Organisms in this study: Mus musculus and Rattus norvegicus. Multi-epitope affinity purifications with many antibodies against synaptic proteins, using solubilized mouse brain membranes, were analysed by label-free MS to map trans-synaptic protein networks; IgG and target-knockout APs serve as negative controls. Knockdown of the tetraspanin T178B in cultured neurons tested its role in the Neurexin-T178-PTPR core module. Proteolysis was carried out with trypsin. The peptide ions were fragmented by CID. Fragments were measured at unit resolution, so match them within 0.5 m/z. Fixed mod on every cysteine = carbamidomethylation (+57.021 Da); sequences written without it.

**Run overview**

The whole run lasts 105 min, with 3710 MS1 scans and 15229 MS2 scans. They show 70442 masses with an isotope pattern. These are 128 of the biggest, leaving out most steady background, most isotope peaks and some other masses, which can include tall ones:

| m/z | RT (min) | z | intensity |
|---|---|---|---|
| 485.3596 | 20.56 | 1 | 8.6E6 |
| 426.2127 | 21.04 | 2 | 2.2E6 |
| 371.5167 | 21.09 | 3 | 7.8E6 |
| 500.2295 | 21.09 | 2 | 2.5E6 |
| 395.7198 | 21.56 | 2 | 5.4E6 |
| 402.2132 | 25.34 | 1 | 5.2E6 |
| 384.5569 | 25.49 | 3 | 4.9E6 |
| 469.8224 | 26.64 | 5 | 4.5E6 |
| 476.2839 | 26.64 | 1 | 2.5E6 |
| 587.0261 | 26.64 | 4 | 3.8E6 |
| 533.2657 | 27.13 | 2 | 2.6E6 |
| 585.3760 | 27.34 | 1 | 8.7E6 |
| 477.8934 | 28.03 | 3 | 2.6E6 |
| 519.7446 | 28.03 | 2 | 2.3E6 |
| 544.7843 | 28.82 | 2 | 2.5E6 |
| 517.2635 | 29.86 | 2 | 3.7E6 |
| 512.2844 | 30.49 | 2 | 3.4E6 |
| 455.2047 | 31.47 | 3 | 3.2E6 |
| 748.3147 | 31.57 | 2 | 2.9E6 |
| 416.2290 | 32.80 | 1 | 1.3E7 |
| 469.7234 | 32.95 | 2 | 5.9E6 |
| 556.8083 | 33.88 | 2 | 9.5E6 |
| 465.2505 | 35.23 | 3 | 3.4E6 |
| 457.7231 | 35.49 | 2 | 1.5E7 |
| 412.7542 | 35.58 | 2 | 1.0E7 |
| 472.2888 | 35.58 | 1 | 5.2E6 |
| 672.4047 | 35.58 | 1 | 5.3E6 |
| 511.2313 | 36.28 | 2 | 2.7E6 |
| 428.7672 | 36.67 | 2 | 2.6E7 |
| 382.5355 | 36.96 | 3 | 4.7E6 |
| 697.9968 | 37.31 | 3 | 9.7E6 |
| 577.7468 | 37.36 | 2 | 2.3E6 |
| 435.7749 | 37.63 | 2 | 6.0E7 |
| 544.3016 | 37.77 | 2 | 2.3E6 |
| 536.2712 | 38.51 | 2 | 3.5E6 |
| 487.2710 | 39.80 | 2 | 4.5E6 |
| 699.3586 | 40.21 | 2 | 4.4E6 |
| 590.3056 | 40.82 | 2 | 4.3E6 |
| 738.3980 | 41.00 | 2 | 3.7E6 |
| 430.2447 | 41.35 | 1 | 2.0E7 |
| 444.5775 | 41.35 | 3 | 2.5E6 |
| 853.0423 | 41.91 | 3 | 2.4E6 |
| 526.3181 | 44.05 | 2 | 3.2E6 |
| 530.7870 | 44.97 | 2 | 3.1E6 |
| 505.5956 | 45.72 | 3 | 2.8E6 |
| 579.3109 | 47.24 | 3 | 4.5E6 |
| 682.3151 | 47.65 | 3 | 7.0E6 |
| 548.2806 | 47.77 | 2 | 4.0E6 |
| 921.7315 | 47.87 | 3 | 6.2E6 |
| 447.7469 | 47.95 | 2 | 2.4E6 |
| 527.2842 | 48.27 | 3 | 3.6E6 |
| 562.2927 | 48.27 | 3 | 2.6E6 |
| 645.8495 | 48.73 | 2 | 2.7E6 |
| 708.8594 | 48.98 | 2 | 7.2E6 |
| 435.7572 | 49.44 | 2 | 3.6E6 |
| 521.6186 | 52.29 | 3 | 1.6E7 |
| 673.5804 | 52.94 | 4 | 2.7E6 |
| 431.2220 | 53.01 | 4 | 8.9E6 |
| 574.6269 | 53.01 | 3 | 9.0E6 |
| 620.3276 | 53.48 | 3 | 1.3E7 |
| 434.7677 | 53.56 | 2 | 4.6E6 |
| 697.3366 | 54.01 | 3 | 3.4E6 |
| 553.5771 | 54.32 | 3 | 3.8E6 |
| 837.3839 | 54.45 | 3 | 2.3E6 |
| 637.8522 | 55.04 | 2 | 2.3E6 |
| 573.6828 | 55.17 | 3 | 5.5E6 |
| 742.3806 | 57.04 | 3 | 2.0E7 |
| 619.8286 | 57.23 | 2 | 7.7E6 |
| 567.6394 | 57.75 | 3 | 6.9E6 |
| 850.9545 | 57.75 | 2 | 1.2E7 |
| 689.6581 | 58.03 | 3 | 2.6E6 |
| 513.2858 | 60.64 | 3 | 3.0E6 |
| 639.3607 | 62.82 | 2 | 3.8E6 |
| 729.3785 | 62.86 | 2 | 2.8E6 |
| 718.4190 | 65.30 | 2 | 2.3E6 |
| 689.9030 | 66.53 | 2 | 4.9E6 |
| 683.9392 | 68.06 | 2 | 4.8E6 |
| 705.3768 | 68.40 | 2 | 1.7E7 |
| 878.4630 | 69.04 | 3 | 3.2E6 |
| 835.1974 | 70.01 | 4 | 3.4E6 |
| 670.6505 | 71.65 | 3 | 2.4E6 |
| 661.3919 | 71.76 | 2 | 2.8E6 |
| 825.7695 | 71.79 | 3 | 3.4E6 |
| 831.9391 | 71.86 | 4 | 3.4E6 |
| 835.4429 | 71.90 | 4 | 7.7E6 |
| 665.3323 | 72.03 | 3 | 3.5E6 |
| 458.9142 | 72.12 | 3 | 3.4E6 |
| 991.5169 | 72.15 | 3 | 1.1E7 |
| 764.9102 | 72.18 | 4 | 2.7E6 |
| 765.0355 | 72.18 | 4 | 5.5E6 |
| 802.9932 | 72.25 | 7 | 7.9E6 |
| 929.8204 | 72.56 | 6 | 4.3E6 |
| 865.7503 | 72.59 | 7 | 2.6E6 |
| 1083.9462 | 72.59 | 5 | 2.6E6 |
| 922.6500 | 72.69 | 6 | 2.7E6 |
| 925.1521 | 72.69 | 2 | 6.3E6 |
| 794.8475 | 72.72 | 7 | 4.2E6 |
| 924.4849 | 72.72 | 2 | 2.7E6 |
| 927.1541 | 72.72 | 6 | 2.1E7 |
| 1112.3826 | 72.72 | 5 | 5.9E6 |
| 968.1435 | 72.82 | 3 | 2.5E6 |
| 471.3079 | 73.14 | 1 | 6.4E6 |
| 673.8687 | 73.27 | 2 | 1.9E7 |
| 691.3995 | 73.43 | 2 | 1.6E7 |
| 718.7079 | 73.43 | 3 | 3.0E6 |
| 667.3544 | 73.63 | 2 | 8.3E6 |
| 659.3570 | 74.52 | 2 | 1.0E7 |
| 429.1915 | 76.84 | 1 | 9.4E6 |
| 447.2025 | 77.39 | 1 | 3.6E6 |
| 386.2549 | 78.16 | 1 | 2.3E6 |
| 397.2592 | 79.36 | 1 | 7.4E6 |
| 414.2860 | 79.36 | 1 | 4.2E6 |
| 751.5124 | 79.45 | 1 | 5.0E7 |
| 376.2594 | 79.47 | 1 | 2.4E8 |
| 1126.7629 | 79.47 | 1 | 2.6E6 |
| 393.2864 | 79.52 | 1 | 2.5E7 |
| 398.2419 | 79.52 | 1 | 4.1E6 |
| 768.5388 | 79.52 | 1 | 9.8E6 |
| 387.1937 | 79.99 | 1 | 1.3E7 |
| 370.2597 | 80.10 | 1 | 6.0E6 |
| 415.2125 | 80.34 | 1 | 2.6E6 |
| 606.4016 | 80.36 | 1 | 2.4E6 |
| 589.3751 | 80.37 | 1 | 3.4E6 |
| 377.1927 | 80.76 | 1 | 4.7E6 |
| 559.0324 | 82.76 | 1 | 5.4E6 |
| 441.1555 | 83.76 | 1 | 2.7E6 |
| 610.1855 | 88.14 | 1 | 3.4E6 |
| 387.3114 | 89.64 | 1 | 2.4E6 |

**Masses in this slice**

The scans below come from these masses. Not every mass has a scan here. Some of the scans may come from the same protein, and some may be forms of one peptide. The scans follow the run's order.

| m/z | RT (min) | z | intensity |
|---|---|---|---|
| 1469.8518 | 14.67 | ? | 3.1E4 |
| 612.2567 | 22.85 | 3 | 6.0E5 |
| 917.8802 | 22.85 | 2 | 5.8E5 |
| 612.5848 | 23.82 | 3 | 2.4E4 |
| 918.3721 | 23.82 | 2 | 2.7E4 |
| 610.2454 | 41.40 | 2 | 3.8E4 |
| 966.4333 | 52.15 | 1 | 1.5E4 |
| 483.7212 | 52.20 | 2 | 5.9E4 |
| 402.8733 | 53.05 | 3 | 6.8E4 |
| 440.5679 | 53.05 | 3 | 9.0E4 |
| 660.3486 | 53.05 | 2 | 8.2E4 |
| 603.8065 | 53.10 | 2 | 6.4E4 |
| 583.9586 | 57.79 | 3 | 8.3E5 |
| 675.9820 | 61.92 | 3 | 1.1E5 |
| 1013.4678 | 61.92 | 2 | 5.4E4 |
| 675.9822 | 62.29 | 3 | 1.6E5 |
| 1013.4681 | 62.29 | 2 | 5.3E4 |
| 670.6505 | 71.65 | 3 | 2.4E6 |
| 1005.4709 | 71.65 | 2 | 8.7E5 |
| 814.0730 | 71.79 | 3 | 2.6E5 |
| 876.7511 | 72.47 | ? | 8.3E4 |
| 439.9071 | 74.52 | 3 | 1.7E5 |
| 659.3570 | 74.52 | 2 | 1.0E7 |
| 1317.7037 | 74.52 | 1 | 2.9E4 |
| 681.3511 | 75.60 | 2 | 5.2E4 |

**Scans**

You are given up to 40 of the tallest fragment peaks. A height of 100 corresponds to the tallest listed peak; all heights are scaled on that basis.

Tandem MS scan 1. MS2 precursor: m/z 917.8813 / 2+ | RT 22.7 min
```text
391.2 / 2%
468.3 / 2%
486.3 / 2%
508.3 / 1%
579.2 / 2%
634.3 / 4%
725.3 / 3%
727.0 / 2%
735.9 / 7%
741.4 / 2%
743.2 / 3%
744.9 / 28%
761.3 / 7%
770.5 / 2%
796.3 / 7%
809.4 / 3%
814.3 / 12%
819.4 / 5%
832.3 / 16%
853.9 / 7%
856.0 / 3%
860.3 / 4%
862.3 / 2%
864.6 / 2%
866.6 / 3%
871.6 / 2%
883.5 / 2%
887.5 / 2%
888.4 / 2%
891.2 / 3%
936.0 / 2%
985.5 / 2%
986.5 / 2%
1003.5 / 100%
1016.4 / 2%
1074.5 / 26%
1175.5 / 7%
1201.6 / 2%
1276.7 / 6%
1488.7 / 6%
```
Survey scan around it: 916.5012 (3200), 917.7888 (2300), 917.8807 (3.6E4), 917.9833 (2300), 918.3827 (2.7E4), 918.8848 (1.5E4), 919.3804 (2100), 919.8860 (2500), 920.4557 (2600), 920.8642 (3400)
Fragment ions: 391.2 = y3 +SER; 634.3 = y5 +NE; 819.4 = y7 +GQ; 1003.5 = y9 +PS; 1074.5 = y10 +A; 1175.5 = y11 +T; 1276.7 = y12 +T; 1488.7 = y14 +PD; 744.9 = y14 2+; 809.4 = y15 2+ +E; 761.3 = b7; 832.3 = b8 +A; 1016.4 = b10 +PS; 1201.6 = b12 +GQ; 888.4 = y8-H2O; 735.9 = y14-H2O 2+; 743.2 = b7-H2O; 814.3 = b8-H2O
Leading candidate: GCEPDTTAPSGQNESER (0.99)

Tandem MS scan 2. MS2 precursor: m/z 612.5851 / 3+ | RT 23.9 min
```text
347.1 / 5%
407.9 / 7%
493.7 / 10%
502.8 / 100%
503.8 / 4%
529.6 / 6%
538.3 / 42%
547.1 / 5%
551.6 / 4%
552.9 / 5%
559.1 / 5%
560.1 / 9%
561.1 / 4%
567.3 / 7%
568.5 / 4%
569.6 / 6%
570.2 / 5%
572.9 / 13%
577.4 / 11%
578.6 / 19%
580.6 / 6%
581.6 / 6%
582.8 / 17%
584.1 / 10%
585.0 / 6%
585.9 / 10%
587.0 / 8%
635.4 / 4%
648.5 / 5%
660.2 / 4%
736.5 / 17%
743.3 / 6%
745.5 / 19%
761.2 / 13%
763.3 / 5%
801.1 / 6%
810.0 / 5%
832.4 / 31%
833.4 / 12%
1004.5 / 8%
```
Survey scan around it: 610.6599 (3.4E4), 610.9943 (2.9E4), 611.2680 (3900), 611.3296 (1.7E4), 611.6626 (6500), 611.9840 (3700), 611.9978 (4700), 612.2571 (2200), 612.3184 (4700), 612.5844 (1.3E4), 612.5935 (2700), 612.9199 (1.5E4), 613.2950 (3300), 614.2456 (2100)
Fragment ions: 635.4 = y5; 763.3 = y6 +Q; 1004.5 = y9 +PSG; 502.8 = y9 2+; 538.3 = y10 2+ +A; 745.5 = y14 2+; 810.0 = y15 2+ +E; 347.1 = b3 +GCE; 559.1 = b5 +PD; 660.2 = b6 +T; 761.2 = b7 +T; 832.4 = b8 +A; 493.7 = y9-H2O 2+; 736.5 = y14-H2O 2+; 743.3 = b7-H2O; 407.9 = b8-H2O 2+; 833.4 = b8 isotope
Leading candidate: GCEPDTTAPSGQN[Deamidated]ESER (0.85); GCEPDTTAPSGQ[Deamidated]NESER (0.05)

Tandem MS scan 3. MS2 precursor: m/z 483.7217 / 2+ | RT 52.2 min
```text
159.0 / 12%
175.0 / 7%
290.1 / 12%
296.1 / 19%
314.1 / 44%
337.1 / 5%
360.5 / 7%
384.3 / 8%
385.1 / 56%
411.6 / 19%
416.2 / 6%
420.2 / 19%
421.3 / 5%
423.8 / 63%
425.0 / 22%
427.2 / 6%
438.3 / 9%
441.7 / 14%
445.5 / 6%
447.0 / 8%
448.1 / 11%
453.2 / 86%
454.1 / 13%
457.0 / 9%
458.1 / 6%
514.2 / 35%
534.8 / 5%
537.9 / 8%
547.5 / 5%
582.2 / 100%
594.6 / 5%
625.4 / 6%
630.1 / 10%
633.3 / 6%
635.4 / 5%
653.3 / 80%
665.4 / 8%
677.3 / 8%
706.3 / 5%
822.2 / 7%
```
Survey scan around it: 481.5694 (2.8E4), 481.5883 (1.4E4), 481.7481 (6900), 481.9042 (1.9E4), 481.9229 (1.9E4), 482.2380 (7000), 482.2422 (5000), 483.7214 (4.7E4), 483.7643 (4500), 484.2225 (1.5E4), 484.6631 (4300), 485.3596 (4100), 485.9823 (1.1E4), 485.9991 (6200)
Fragment ions: 175.0 = y1 +R; 290.1 = y2 +D; 453.2 = y3 +Y; 582.2 = y4 +E; 653.3 = y5 +A; 420.2 = y6 2+ +W; 314.1 = b2 +[Formyl]-VW; 385.1 = b3 +A; 514.2 = b4 +E; 677.3 = b5 +Y; 635.4 = y5-H2O; 822.2 = y6-NH3; 296.1 = b2-H2O; 159.0 = imm. W; 454.1 = y3 isotope
Leading candidate: [Formyl]-VWAEYDR (0.90)

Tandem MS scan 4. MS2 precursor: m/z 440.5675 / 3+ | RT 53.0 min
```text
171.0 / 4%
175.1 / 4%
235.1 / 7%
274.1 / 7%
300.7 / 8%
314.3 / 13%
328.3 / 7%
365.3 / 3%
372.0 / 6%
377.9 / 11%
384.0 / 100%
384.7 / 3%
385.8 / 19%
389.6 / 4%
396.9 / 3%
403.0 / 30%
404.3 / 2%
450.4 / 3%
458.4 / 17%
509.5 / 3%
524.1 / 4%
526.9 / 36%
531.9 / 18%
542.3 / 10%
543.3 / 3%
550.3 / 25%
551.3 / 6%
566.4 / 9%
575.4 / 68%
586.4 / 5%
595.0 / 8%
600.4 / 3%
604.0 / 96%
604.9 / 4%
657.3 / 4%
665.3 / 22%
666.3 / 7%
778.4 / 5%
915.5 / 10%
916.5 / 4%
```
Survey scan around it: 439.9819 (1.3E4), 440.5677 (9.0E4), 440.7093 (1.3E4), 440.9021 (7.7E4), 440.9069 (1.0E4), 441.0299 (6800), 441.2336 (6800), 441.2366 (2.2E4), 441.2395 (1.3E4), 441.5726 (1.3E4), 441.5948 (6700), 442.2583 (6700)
Fragment ions: 175.1 = y1 +R; 274.1 = y2 +V; 550.3 = y4 +EF; 665.3 = y5 +D; 778.4 = y6 +L; 389.6 = y6 2+; 915.5 = y7 +H; 458.4 = y7 2+; 526.9 = y8 2+ +H; 575.4 = y9 2+ +P; 384.0 = y9 3+; 604.0 = y10 2+ +G; 403.0 = y10 3+; 171.0 = b2 +LG; 542.3 = b5 +PHH; 328.3 = b6 2+ +L; 385.8 = b7 2+ +D; 450.4 = b8 2+ +E; 300.7 = b8 3+; 404.3 = y3-NH3; 566.4 = y9-H2O 2+; 543.3 = b5 isotope; 551.3 = y4 isotope; 666.3 = y5 isotope; 916.5 = y7 isotope
Leading candidate: LGPHHLDEFVR (0.99)

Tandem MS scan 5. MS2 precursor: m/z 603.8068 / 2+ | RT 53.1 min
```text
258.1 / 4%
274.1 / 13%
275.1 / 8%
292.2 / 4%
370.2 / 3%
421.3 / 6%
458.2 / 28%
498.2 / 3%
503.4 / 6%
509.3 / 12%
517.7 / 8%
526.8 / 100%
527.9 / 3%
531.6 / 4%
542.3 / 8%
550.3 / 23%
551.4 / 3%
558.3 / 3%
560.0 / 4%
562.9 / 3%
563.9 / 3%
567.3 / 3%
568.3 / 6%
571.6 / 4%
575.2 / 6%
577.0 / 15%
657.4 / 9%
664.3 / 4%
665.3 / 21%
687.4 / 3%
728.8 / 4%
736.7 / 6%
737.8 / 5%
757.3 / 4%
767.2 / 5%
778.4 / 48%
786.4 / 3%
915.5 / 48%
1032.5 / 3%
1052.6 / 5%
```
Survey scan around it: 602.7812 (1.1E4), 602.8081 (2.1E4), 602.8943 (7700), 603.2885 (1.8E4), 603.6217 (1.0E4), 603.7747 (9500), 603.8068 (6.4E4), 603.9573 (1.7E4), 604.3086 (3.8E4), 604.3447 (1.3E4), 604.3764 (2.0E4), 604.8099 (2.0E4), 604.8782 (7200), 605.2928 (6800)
Against scan 4, the neutral mass is about 113.08 Da lighter. Shared peaks include that scan's y4, y5, y6, y7, y7 2+ and y8 2+.
Fragment ions: 421.3 = y3 +FVR; 550.3 = y4 +E; 665.3 = y5 +D; 778.4 = y6 +L; 915.5 = y7 +H; 458.2 = y7 2+; 1052.6 = y8 +H; 526.8 = y8 2+; 292.2 = b3 +GPH; 542.3 = b5 +HL; 657.4 = b6 +D; 786.4 = b7 +E; 1032.5 = b9 +FV; 517.7 = y8-H2O 2+; 274.1 = b3-H2O; 551.4 = y4 isotope
Leading candidate: GPHHLDEFVR (0.99)

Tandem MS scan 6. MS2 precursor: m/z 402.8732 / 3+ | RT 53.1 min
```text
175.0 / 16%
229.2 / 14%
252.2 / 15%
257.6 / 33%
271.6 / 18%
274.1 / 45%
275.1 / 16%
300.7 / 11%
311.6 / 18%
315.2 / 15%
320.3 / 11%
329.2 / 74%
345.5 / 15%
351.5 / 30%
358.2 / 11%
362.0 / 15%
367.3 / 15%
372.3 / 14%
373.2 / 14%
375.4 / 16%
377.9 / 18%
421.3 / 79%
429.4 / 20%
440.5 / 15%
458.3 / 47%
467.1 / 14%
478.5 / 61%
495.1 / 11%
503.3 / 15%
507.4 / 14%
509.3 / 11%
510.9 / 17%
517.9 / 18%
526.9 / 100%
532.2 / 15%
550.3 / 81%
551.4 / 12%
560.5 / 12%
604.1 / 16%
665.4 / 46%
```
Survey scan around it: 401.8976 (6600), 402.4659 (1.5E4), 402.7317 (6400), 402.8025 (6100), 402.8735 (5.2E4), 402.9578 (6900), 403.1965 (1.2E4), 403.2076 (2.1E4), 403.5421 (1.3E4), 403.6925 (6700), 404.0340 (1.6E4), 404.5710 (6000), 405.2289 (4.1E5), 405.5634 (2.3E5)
The same neutral mass as scan 5, at another charge and at about the same time. The peaks in common include scan 5's y3, y4, y5, y7 2+ and y8 2+.
Fragment ions: 175.0 = y1 +R; 274.1 = y2 +V; 421.3 = y3 +F; 550.3 = y4 +E; 665.4 = y5 +D; 458.3 = y7 2+ +HL; 526.9 = y8 2+ +H; 429.4 = b4; 329.2 = b6 2+ +LD; 551.4 = y4 isotope
Leading candidate: GPHHLDEFVR (0.99)

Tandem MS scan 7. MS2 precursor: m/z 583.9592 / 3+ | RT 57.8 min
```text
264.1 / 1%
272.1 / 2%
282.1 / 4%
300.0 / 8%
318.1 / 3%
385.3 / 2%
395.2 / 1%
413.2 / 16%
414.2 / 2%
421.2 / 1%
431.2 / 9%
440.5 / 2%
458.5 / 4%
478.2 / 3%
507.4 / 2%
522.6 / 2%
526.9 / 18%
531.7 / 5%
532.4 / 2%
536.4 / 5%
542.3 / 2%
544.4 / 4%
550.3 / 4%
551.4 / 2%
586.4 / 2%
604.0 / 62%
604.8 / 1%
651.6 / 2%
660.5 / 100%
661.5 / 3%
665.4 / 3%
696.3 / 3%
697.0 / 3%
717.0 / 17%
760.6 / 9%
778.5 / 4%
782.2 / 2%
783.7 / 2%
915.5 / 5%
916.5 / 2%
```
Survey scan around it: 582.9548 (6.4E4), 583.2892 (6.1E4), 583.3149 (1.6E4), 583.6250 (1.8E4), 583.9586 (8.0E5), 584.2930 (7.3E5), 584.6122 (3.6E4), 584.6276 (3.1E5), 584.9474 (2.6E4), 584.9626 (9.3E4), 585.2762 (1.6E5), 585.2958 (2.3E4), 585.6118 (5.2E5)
Relative to scan 4, this peptide measures about 430.18 Da heavier. Shared peaks include that scan's y4, y6, y7, y7 2+, y8 2+ and y10 2+.
Fragment ions: 550.3 = y4; 778.5 = y6 +LD; 915.5 = y7 +H; 458.5 = y7 2+; 526.9 = y8 2+ +H; 604.0 = y10 2+ +GP; 660.5 = y11 2+ +L; 717.0 = y12 2+ +I; 760.6 = y13 2+ +S; 318.1 = b3 +[Formyl]-DSS; 431.2 = b4 +I; 544.4 = b5 +L; 532.4 = y4-H2O; 413.2 = b4-H2O; 414.2 = b4-H2O isotope; 551.4 = y4 isotope; 916.5 = y7 isotope
Leading candidate: [Formyl]-DSSILGPHHLDEFVR (0.75); DS[Formyl]SILGPHHLDEFVR (0.10); another sequence or form (0.15)

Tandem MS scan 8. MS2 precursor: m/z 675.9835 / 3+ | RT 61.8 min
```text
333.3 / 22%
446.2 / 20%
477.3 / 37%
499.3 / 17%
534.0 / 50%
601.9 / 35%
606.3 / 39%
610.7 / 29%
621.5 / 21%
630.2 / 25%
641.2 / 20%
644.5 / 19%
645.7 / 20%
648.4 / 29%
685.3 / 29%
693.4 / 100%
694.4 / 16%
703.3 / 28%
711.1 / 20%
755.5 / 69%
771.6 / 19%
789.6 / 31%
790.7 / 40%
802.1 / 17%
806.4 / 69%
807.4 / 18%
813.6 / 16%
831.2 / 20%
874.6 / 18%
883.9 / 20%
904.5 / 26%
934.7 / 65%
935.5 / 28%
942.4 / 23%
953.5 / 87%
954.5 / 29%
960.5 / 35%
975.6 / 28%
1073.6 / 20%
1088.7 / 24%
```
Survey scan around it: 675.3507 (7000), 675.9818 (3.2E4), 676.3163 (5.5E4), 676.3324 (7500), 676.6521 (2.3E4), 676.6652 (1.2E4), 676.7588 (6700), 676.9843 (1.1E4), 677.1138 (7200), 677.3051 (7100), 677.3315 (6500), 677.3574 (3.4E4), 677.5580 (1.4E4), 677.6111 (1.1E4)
Fragment ions: 333.3 = y3 +GEK; 606.3 = y5 +CL; 693.4 = y6 +S; 806.4 = y7 +L; 953.5 = y8 +M[Oxidation]; 477.3 = y8 2+; 534.0 = y9 2+ +I; 755.5 = y12 2+ +WQE; 883.9 = y15 2+ +GEA; 934.7 = y16 2+ +T; 703.3 = b7; 960.5 = b9 +QE; 1073.6 = b10 +I; 610.7 = b11 2+ +M[Oxidation]; 711.1 = b13 2+ +LS; 499.3 = b6-H2O; 685.3 = b7-H2O; 942.4 = b9-H2O; 601.9 = b11-H2O 2+; 446.2 = y4 or b5; 790.7 = b14 2+ or y13 2+; 694.4 = y6 isotope; 807.4 = y7 isotope; 954.5 = y8 isotope
Leading candidate: SATGEAWQEIM[Oxidation]LSCLGEK (0.99)

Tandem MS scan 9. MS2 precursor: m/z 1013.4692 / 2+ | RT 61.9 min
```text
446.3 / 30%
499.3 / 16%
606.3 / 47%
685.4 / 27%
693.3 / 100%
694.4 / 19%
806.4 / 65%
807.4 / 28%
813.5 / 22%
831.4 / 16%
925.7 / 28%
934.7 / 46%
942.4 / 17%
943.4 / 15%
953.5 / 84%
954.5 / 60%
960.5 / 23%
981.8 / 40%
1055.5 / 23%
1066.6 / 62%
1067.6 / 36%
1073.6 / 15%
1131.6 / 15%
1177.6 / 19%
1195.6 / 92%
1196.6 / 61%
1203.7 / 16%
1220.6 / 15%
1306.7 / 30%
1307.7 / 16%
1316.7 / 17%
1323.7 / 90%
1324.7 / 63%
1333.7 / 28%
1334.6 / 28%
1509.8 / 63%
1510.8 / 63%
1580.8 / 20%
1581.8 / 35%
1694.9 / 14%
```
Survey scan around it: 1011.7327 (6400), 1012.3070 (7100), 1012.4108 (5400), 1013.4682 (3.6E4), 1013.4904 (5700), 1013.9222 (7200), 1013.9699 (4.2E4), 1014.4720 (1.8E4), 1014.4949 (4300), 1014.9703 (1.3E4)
The same neutral mass as scan 8, at another charge and at about the same time. The peaks in common include scan 8's b9, b10, y5, y6, y7, y8 and y16 2+.
Fragment ions: 606.3 = y5; 693.3 = y6 +S; 806.4 = y7 +L; 953.5 = y8 +M[Oxidation]; 1066.6 = y9 +I; 1195.6 = y10 +E; 1323.7 = y11 +Q; 1509.8 = y12 +W; 1580.8 = y13 +A; 934.7 = y16 2+ +TGE; 831.4 = b8; 960.5 = b9 +E; 1073.6 = b10 +I; 1220.6 = b11 +M[Oxidation]; 1333.7 = b12 +L; 1177.6 = y10-H2O; 1306.7 = y11-NH3; 925.7 = y16-H2O 2+; 499.3 = b6-H2O; 685.4 = b7-H2O; 813.5 = b8-H2O; 942.4 = b9-H2O; 1055.5 = b10-H2O; 1316.7 = b12-NH3; 446.3 = y4 or b5; 694.4 = y6 isotope; 807.4 = y7 isotope; 954.5 = y8 isotope; 1067.6 = y9 isotope; 1196.6 = y10 isotope; 1307.7 = y11-NH3 isotope; 1324.7 = y11 isotope; 1334.6 = b12 isotope; 1510.8 = y12 isotope
Leading candidate: SATGEAWQEIM[Oxidation]LSCLGEK (0.99)

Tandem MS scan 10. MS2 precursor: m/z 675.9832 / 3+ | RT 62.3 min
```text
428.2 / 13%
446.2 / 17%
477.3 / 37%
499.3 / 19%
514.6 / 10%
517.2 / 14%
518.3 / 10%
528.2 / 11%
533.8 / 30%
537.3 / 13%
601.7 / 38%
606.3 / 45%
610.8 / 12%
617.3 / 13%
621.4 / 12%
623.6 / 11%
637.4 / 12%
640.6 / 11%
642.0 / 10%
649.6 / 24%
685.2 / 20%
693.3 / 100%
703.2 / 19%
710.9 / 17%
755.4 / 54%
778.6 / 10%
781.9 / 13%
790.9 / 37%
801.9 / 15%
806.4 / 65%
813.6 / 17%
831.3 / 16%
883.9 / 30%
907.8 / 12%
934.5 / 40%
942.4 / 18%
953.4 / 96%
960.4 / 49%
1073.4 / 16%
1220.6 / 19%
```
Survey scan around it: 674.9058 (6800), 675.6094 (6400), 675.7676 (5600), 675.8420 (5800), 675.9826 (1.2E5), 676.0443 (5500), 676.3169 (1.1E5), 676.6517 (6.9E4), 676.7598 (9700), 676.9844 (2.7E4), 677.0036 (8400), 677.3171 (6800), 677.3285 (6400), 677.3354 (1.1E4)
The same precursor as scan 8. Shared peaks include that scan's y6, y7, y8, y8 2+, y9 2+, y12 2+, y15 2+ and y16 2+.
Fragment ions: 446.2 = y4; 606.3 = y5 +C; 693.3 = y6 +S; 806.4 = y7 +L; 953.4 = y8 +M[Oxidation]; 477.3 = y8 2+; 533.8 = y9 2+ +I; 755.4 = y12 2+ +WQE; 883.9 = y15 2+ +GEA; 934.5 = y16 2+ +T; 517.2 = b6; 703.2 = b7 +W; 831.3 = b8 +Q; 960.4 = b9 +E; 1073.4 = b10 +I; 537.3 = b10 2+; 1220.6 = b11 +M[Oxidation]; 610.8 = b11 2+; 710.9 = b13 2+ +LS; 499.3 = b6-H2O; 685.2 = b7-H2O; 942.4 = b9-H2O; 528.2 = b10-H2O 2+; 601.7 = b11-H2O 2+; 428.2 = b5-H2O or y4-H2O; 781.9 = b14-H2O 2+ or y13-H2O 2+; 790.9 = y13 2+ or b14 2+
Leading candidate: SATGEAWQEIM[Oxidation]LSCLGEK (0.99)

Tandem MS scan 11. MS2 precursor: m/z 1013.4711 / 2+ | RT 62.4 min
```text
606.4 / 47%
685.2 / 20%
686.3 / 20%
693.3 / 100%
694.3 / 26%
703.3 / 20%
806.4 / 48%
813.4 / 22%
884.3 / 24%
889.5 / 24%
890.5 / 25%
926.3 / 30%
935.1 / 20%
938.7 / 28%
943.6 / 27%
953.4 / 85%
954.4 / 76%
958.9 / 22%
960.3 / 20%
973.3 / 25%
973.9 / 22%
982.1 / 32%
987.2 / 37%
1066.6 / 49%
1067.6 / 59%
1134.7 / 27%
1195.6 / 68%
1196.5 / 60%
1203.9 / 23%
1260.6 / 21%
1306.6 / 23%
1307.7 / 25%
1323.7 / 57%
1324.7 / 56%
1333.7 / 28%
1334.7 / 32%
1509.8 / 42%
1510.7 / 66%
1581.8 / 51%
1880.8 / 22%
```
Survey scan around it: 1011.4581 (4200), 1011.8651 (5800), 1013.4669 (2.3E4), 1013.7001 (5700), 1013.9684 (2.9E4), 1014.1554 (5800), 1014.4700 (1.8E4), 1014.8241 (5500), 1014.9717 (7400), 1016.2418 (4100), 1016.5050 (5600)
Same neutral mass as scan 10, in a different charge state and at about the same time. The peaks in common include that scan's b7, y5, y6, y7, y8 and y15 2+.
Fragment ions: 606.4 = y5; 693.3 = y6 +S; 806.4 = y7 +L; 953.4 = y8 +M[Oxidation]; 1066.6 = y9 +I; 1195.6 = y10 +E; 1323.7 = y11 +Q; 1509.8 = y12 +W; 884.3 = y15 2+ +GEA; 703.3 = b7; 1333.7 = b12; 1306.6 = y11-NH3; 813.4 = b8-H2O; 943.6 = b9-NH3; 694.3 = y6 isotope; 1196.5 = y10 isotope; 1324.7 = y11 isotope
Leading candidate: SATGEAWQEIM[Oxidation]LSCLGEK (0.99)

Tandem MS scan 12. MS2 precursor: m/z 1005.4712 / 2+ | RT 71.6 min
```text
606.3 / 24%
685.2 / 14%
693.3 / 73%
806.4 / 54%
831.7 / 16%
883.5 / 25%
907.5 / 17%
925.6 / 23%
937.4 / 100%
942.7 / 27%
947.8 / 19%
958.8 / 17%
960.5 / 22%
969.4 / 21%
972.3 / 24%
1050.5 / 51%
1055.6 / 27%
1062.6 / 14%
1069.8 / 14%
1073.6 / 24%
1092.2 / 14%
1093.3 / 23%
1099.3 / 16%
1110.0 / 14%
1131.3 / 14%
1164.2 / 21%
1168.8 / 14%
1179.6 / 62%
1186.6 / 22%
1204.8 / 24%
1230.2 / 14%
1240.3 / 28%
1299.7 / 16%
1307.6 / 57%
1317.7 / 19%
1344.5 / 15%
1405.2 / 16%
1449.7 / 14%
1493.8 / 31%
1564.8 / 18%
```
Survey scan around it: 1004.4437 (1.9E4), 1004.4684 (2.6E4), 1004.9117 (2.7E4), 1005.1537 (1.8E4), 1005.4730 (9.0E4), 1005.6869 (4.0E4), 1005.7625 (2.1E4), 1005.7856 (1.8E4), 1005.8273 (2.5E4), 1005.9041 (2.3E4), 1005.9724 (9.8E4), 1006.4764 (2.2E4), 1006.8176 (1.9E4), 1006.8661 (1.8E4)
Compared with scan 9, the neutral mass is about 16.00 Da lighter. The peaks in common include that scan's b9, b10, y5, y6 and y7. Moved by the same mass: scan 9's b11 to 1204.8, b12 to 1317.7, y8 to 937.4, y9 to 1050.5, y10 to 1179.6.
Fragment ions: 606.3 = y5; 693.3 = y6 +S; 806.4 = y7 +L; 937.4 = y8 +M; 1050.5 = y9 +I; 1179.6 = y10 +E; 1307.6 = y11 +Q; 1493.8 = y12 +W; 960.5 = b9; 1073.6 = b10 +I; 1204.8 = b11 +M; 1317.7 = b12 +L; 685.2 = b7-H2O; 1055.6 = b10-H2O; 1186.6 = b11-H2O; 1299.7 = b12-H2O; 1564.8 = y13 or b14
Leading candidate: SATGEAWQEIMLSCLGEK (0.99)

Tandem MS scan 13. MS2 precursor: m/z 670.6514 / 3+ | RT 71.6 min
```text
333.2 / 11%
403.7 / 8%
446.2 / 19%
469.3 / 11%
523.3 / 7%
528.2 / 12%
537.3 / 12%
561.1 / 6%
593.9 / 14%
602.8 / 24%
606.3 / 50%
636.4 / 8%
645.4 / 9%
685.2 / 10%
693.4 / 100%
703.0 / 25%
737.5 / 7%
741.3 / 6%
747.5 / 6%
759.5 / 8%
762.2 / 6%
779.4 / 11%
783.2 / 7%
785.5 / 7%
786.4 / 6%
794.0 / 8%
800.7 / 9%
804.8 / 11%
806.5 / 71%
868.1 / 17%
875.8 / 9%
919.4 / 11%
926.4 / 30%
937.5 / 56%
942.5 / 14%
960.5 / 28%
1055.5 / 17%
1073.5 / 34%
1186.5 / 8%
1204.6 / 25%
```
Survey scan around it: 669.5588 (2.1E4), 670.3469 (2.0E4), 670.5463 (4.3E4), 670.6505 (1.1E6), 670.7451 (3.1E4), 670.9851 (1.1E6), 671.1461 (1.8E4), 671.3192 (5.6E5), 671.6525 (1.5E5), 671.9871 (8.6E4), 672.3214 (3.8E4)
Same neutral mass as scan 12, at another charge and at about the same time. Recurring here: that scan's b9, b10, b11, y5, y6, y7 and y8.
Fragment ions: 333.2 = y3 +GEK; 606.3 = y5 +CL; 693.4 = y6 +S; 806.5 = y7 +L; 403.7 = y7 2+; 937.5 = y8 +M; 469.3 = y8 2+; 747.5 = y12 2+; 875.8 = y15 2+ +GEA; 926.4 = y16 2+ +T; 960.5 = b9; 1073.5 = b10 +I; 537.3 = b10 2+; 1204.6 = b11 +M; 602.8 = b11 2+; 703.0 = b13 2+ +LS; 868.1 = b16 2+ +CLG; 919.4 = y8-H2O; 645.4 = y11-H2O 2+; 942.5 = b9-H2O; 1055.5 = b10-H2O; 528.2 = b10-H2O 2+; 1186.5 = b11-H2O; 593.9 = b11-H2O 2+; 446.2 = b5 or y4
Leading candidate: SATGEAWQEIMLSCLGEK (0.99)

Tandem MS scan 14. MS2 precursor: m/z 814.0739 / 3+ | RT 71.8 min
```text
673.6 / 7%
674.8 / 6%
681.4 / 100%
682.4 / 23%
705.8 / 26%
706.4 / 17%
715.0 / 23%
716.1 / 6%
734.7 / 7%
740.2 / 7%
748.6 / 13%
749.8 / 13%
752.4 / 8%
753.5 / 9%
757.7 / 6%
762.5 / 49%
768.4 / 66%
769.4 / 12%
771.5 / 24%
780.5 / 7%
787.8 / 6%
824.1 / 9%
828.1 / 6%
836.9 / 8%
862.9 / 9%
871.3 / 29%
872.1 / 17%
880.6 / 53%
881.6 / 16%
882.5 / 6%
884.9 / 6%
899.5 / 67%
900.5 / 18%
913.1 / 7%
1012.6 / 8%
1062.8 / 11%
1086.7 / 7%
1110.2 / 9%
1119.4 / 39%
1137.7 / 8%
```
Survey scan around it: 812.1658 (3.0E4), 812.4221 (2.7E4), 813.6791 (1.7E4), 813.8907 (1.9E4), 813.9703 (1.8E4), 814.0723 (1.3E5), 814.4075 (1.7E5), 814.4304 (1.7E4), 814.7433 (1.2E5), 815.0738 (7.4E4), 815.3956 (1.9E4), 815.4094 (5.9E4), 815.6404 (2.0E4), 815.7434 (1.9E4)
Fragment ions: 681.4 = y7; 768.4 = y8 +S; 899.5 = y9 +M; 1012.6 = y10 +L; 715.0 = b11 2+; 771.5 = b12 2+ +L; 836.9 = b13 2+ +M; 880.6 = b14 2+ +S; 1062.8 = b18 2+; 1119.4 = b19 2+ +L; 705.8 = b11-H2O 2+; 762.5 = b12-H2O 2+; 1110.2 = b19-H2O 2+; 682.4 = y7 isotope; 769.4 = y8 isotope; 900.5 = y9 isotope
Leading candidate: IHYTEMYEM[Oxidation]LTLMSPPLGLGK (0.55); IHYTEM[Oxidation]YEMLTLMSPPLGLGK (0.35)

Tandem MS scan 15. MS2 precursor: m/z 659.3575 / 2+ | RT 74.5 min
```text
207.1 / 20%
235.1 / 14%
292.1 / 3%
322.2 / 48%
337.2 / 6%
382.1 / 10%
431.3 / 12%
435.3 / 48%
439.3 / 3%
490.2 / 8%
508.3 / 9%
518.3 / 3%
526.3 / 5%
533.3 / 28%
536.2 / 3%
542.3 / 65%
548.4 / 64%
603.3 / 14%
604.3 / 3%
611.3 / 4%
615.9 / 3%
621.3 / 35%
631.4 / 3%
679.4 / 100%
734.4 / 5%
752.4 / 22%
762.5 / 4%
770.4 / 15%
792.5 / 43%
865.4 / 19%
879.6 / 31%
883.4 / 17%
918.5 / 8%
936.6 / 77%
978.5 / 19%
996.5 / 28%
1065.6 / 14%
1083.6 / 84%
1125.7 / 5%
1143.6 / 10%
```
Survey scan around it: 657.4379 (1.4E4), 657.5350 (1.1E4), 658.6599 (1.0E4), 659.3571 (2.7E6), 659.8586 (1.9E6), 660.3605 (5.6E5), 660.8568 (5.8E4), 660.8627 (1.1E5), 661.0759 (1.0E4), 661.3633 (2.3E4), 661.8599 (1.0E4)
Fragment ions: 322.2 = y2 +FR; 435.3 = y3 +L; 548.4 = y4 +L; 679.4 = y5 +M; 792.5 = y6 +L; 879.6 = y7 +S; 936.6 = y8 +G; 1083.6 = y9 +F; 542.3 = y9 2+; 615.9 = y10 2+ +F; 235.1 = b2 +SF; 382.1 = b3 +F; 439.3 = b4 +G; 526.3 = b5 +S; 770.4 = b7 +LM; 883.4 = b8 +L; 996.5 = b9 +L; 1143.6 = b10 +F; 431.3 = y7-H2O 2+; 918.5 = y8-H2O; 1065.6 = y9-H2O; 533.3 = y9-H2O 2+; 508.3 = b5-H2O; 621.3 = b6-H2O; 752.4 = b7-H2O; 865.4 = b8-H2O; 978.5 = b9-H2O; 1125.7 = b10-H2O; 207.1 = a2; 611.3 = a6
Leading candidate: SFFGSLMLLFR (0.99)

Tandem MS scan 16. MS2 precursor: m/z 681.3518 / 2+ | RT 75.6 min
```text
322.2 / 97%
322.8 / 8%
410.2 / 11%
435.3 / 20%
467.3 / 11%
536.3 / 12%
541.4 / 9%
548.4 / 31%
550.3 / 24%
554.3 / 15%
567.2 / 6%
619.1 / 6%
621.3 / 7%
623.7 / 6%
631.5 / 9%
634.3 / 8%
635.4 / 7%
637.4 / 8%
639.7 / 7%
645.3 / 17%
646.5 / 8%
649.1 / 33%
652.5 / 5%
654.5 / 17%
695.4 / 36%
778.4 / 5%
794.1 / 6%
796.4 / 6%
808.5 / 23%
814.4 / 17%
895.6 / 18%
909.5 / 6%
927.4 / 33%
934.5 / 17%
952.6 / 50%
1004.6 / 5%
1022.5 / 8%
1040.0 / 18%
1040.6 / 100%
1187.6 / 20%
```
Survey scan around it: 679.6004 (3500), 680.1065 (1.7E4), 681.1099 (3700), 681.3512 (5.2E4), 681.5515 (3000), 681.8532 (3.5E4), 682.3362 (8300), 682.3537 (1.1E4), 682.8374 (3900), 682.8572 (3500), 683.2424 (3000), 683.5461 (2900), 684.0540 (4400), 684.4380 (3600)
Relative to scan 15, this peptide measures about 43.99 Da heavier. The peaks in common include that scan's y2, y3 and y4. Moved by the same mass: that scan's b7 to 814.4, b8 to 927.4, b9 to 1040.6, b10 to 1187.6.
Fragment ions: 322.2 = y2 +FR; 435.3 = y3 +L; 548.4 = y4 +L; 695.4 = y5 +M[Oxidation]; 808.5 = y6 +L; 895.6 = y7 +S; 952.6 = y8 +G; 550.3 = y9 2+ +F; 410.2 = b3 +[Formyl]-SFF; 467.3 = b4 +G; 554.3 = b5 +S; 814.4 = b7 +LM[Oxidation]; 927.4 = b8 +L; 1040.6 = b9 +L; 1187.6 = b10 +F; 934.5 = y8-H2O; 541.4 = y9-H2O 2+; 536.3 = b5-H2O; 796.4 = b7-H2O; 909.5 = b8-H2O; 1022.5 = b9-H2O
Leading candidate: [Formyl]-SFFGSLM[Oxidation]LLFR (0.90)

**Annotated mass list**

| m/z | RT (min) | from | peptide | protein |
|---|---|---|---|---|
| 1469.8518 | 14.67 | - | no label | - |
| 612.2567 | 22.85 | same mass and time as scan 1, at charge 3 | GCEPDTTAPSGQNESER | Cacna1e |
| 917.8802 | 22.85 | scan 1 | GCEPDTTAPSGQNESER | Cacna1e |
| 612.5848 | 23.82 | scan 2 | GCEPDTTAPSGQN[Deamidated]ESER (site uncertain) | Cacna1e |
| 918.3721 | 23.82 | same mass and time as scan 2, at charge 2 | GCEPDTTAPSGQN[Deamidated]ESER (site uncertain) | Cacna1e |
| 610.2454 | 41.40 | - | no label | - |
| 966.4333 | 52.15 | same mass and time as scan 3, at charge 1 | [Formyl]-VWAEYDR | Cacna1e |
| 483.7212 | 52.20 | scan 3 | [Formyl]-VWAEYDR | Cacna1e |
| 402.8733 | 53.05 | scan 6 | GPHHLDEFVR | Cacna1e |
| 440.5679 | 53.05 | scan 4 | LGPHHLDEFVR | Cacna1e |
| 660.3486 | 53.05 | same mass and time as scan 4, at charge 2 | LGPHHLDEFVR | Cacna1e |
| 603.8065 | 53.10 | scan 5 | GPHHLDEFVR | Cacna1e |
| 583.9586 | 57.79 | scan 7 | [Formyl]-DSSILGPHHLDEFVR (site uncertain) | Cacna1e |
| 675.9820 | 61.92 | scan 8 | SATGEAWQEIM[Oxidation]LSCLGEK | Cacna1e |
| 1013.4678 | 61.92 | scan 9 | SATGEAWQEIM[Oxidation]LSCLGEK | Cacna1e |
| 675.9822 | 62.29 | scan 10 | SATGEAWQEIM[Oxidation]LSCLGEK | Cacna1e |
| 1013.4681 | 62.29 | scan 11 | SATGEAWQEIM[Oxidation]LSCLGEK | Cacna1e |
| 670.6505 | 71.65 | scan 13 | SATGEAWQEIMLSCLGEK | Cacna1e |
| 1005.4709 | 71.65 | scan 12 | SATGEAWQEIMLSCLGEK | Cacna1e |
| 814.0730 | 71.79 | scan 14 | IHYTEMYEM[Oxidation]LTLMSPPLGLGK (site uncertain) | Cacna1e |
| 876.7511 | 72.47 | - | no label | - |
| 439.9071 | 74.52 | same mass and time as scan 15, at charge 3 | SFFGSLMLLFR | Cacna1e |
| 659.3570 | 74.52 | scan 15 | SFFGSLMLLFR | Cacna1e |
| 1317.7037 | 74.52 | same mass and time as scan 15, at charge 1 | SFFGSLMLLFR | Cacna1e |
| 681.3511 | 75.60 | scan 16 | [Formyl]-SFFGSLM[Oxidation]LLFR | Cacna1e |

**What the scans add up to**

- Scans 1, 2, 3, 4, 5, 6, 7, 8, 9, 10, 11, 12, 13, 14, 15 and 16: 8 peptides of Voltage-dependent R-type calcium channel subunit alpha-1E (Cacna1e, Q61290, Mus musculus). These scans cover residues 1651-1696, 1735-1756 and 1762-1782 of its 2272 residues.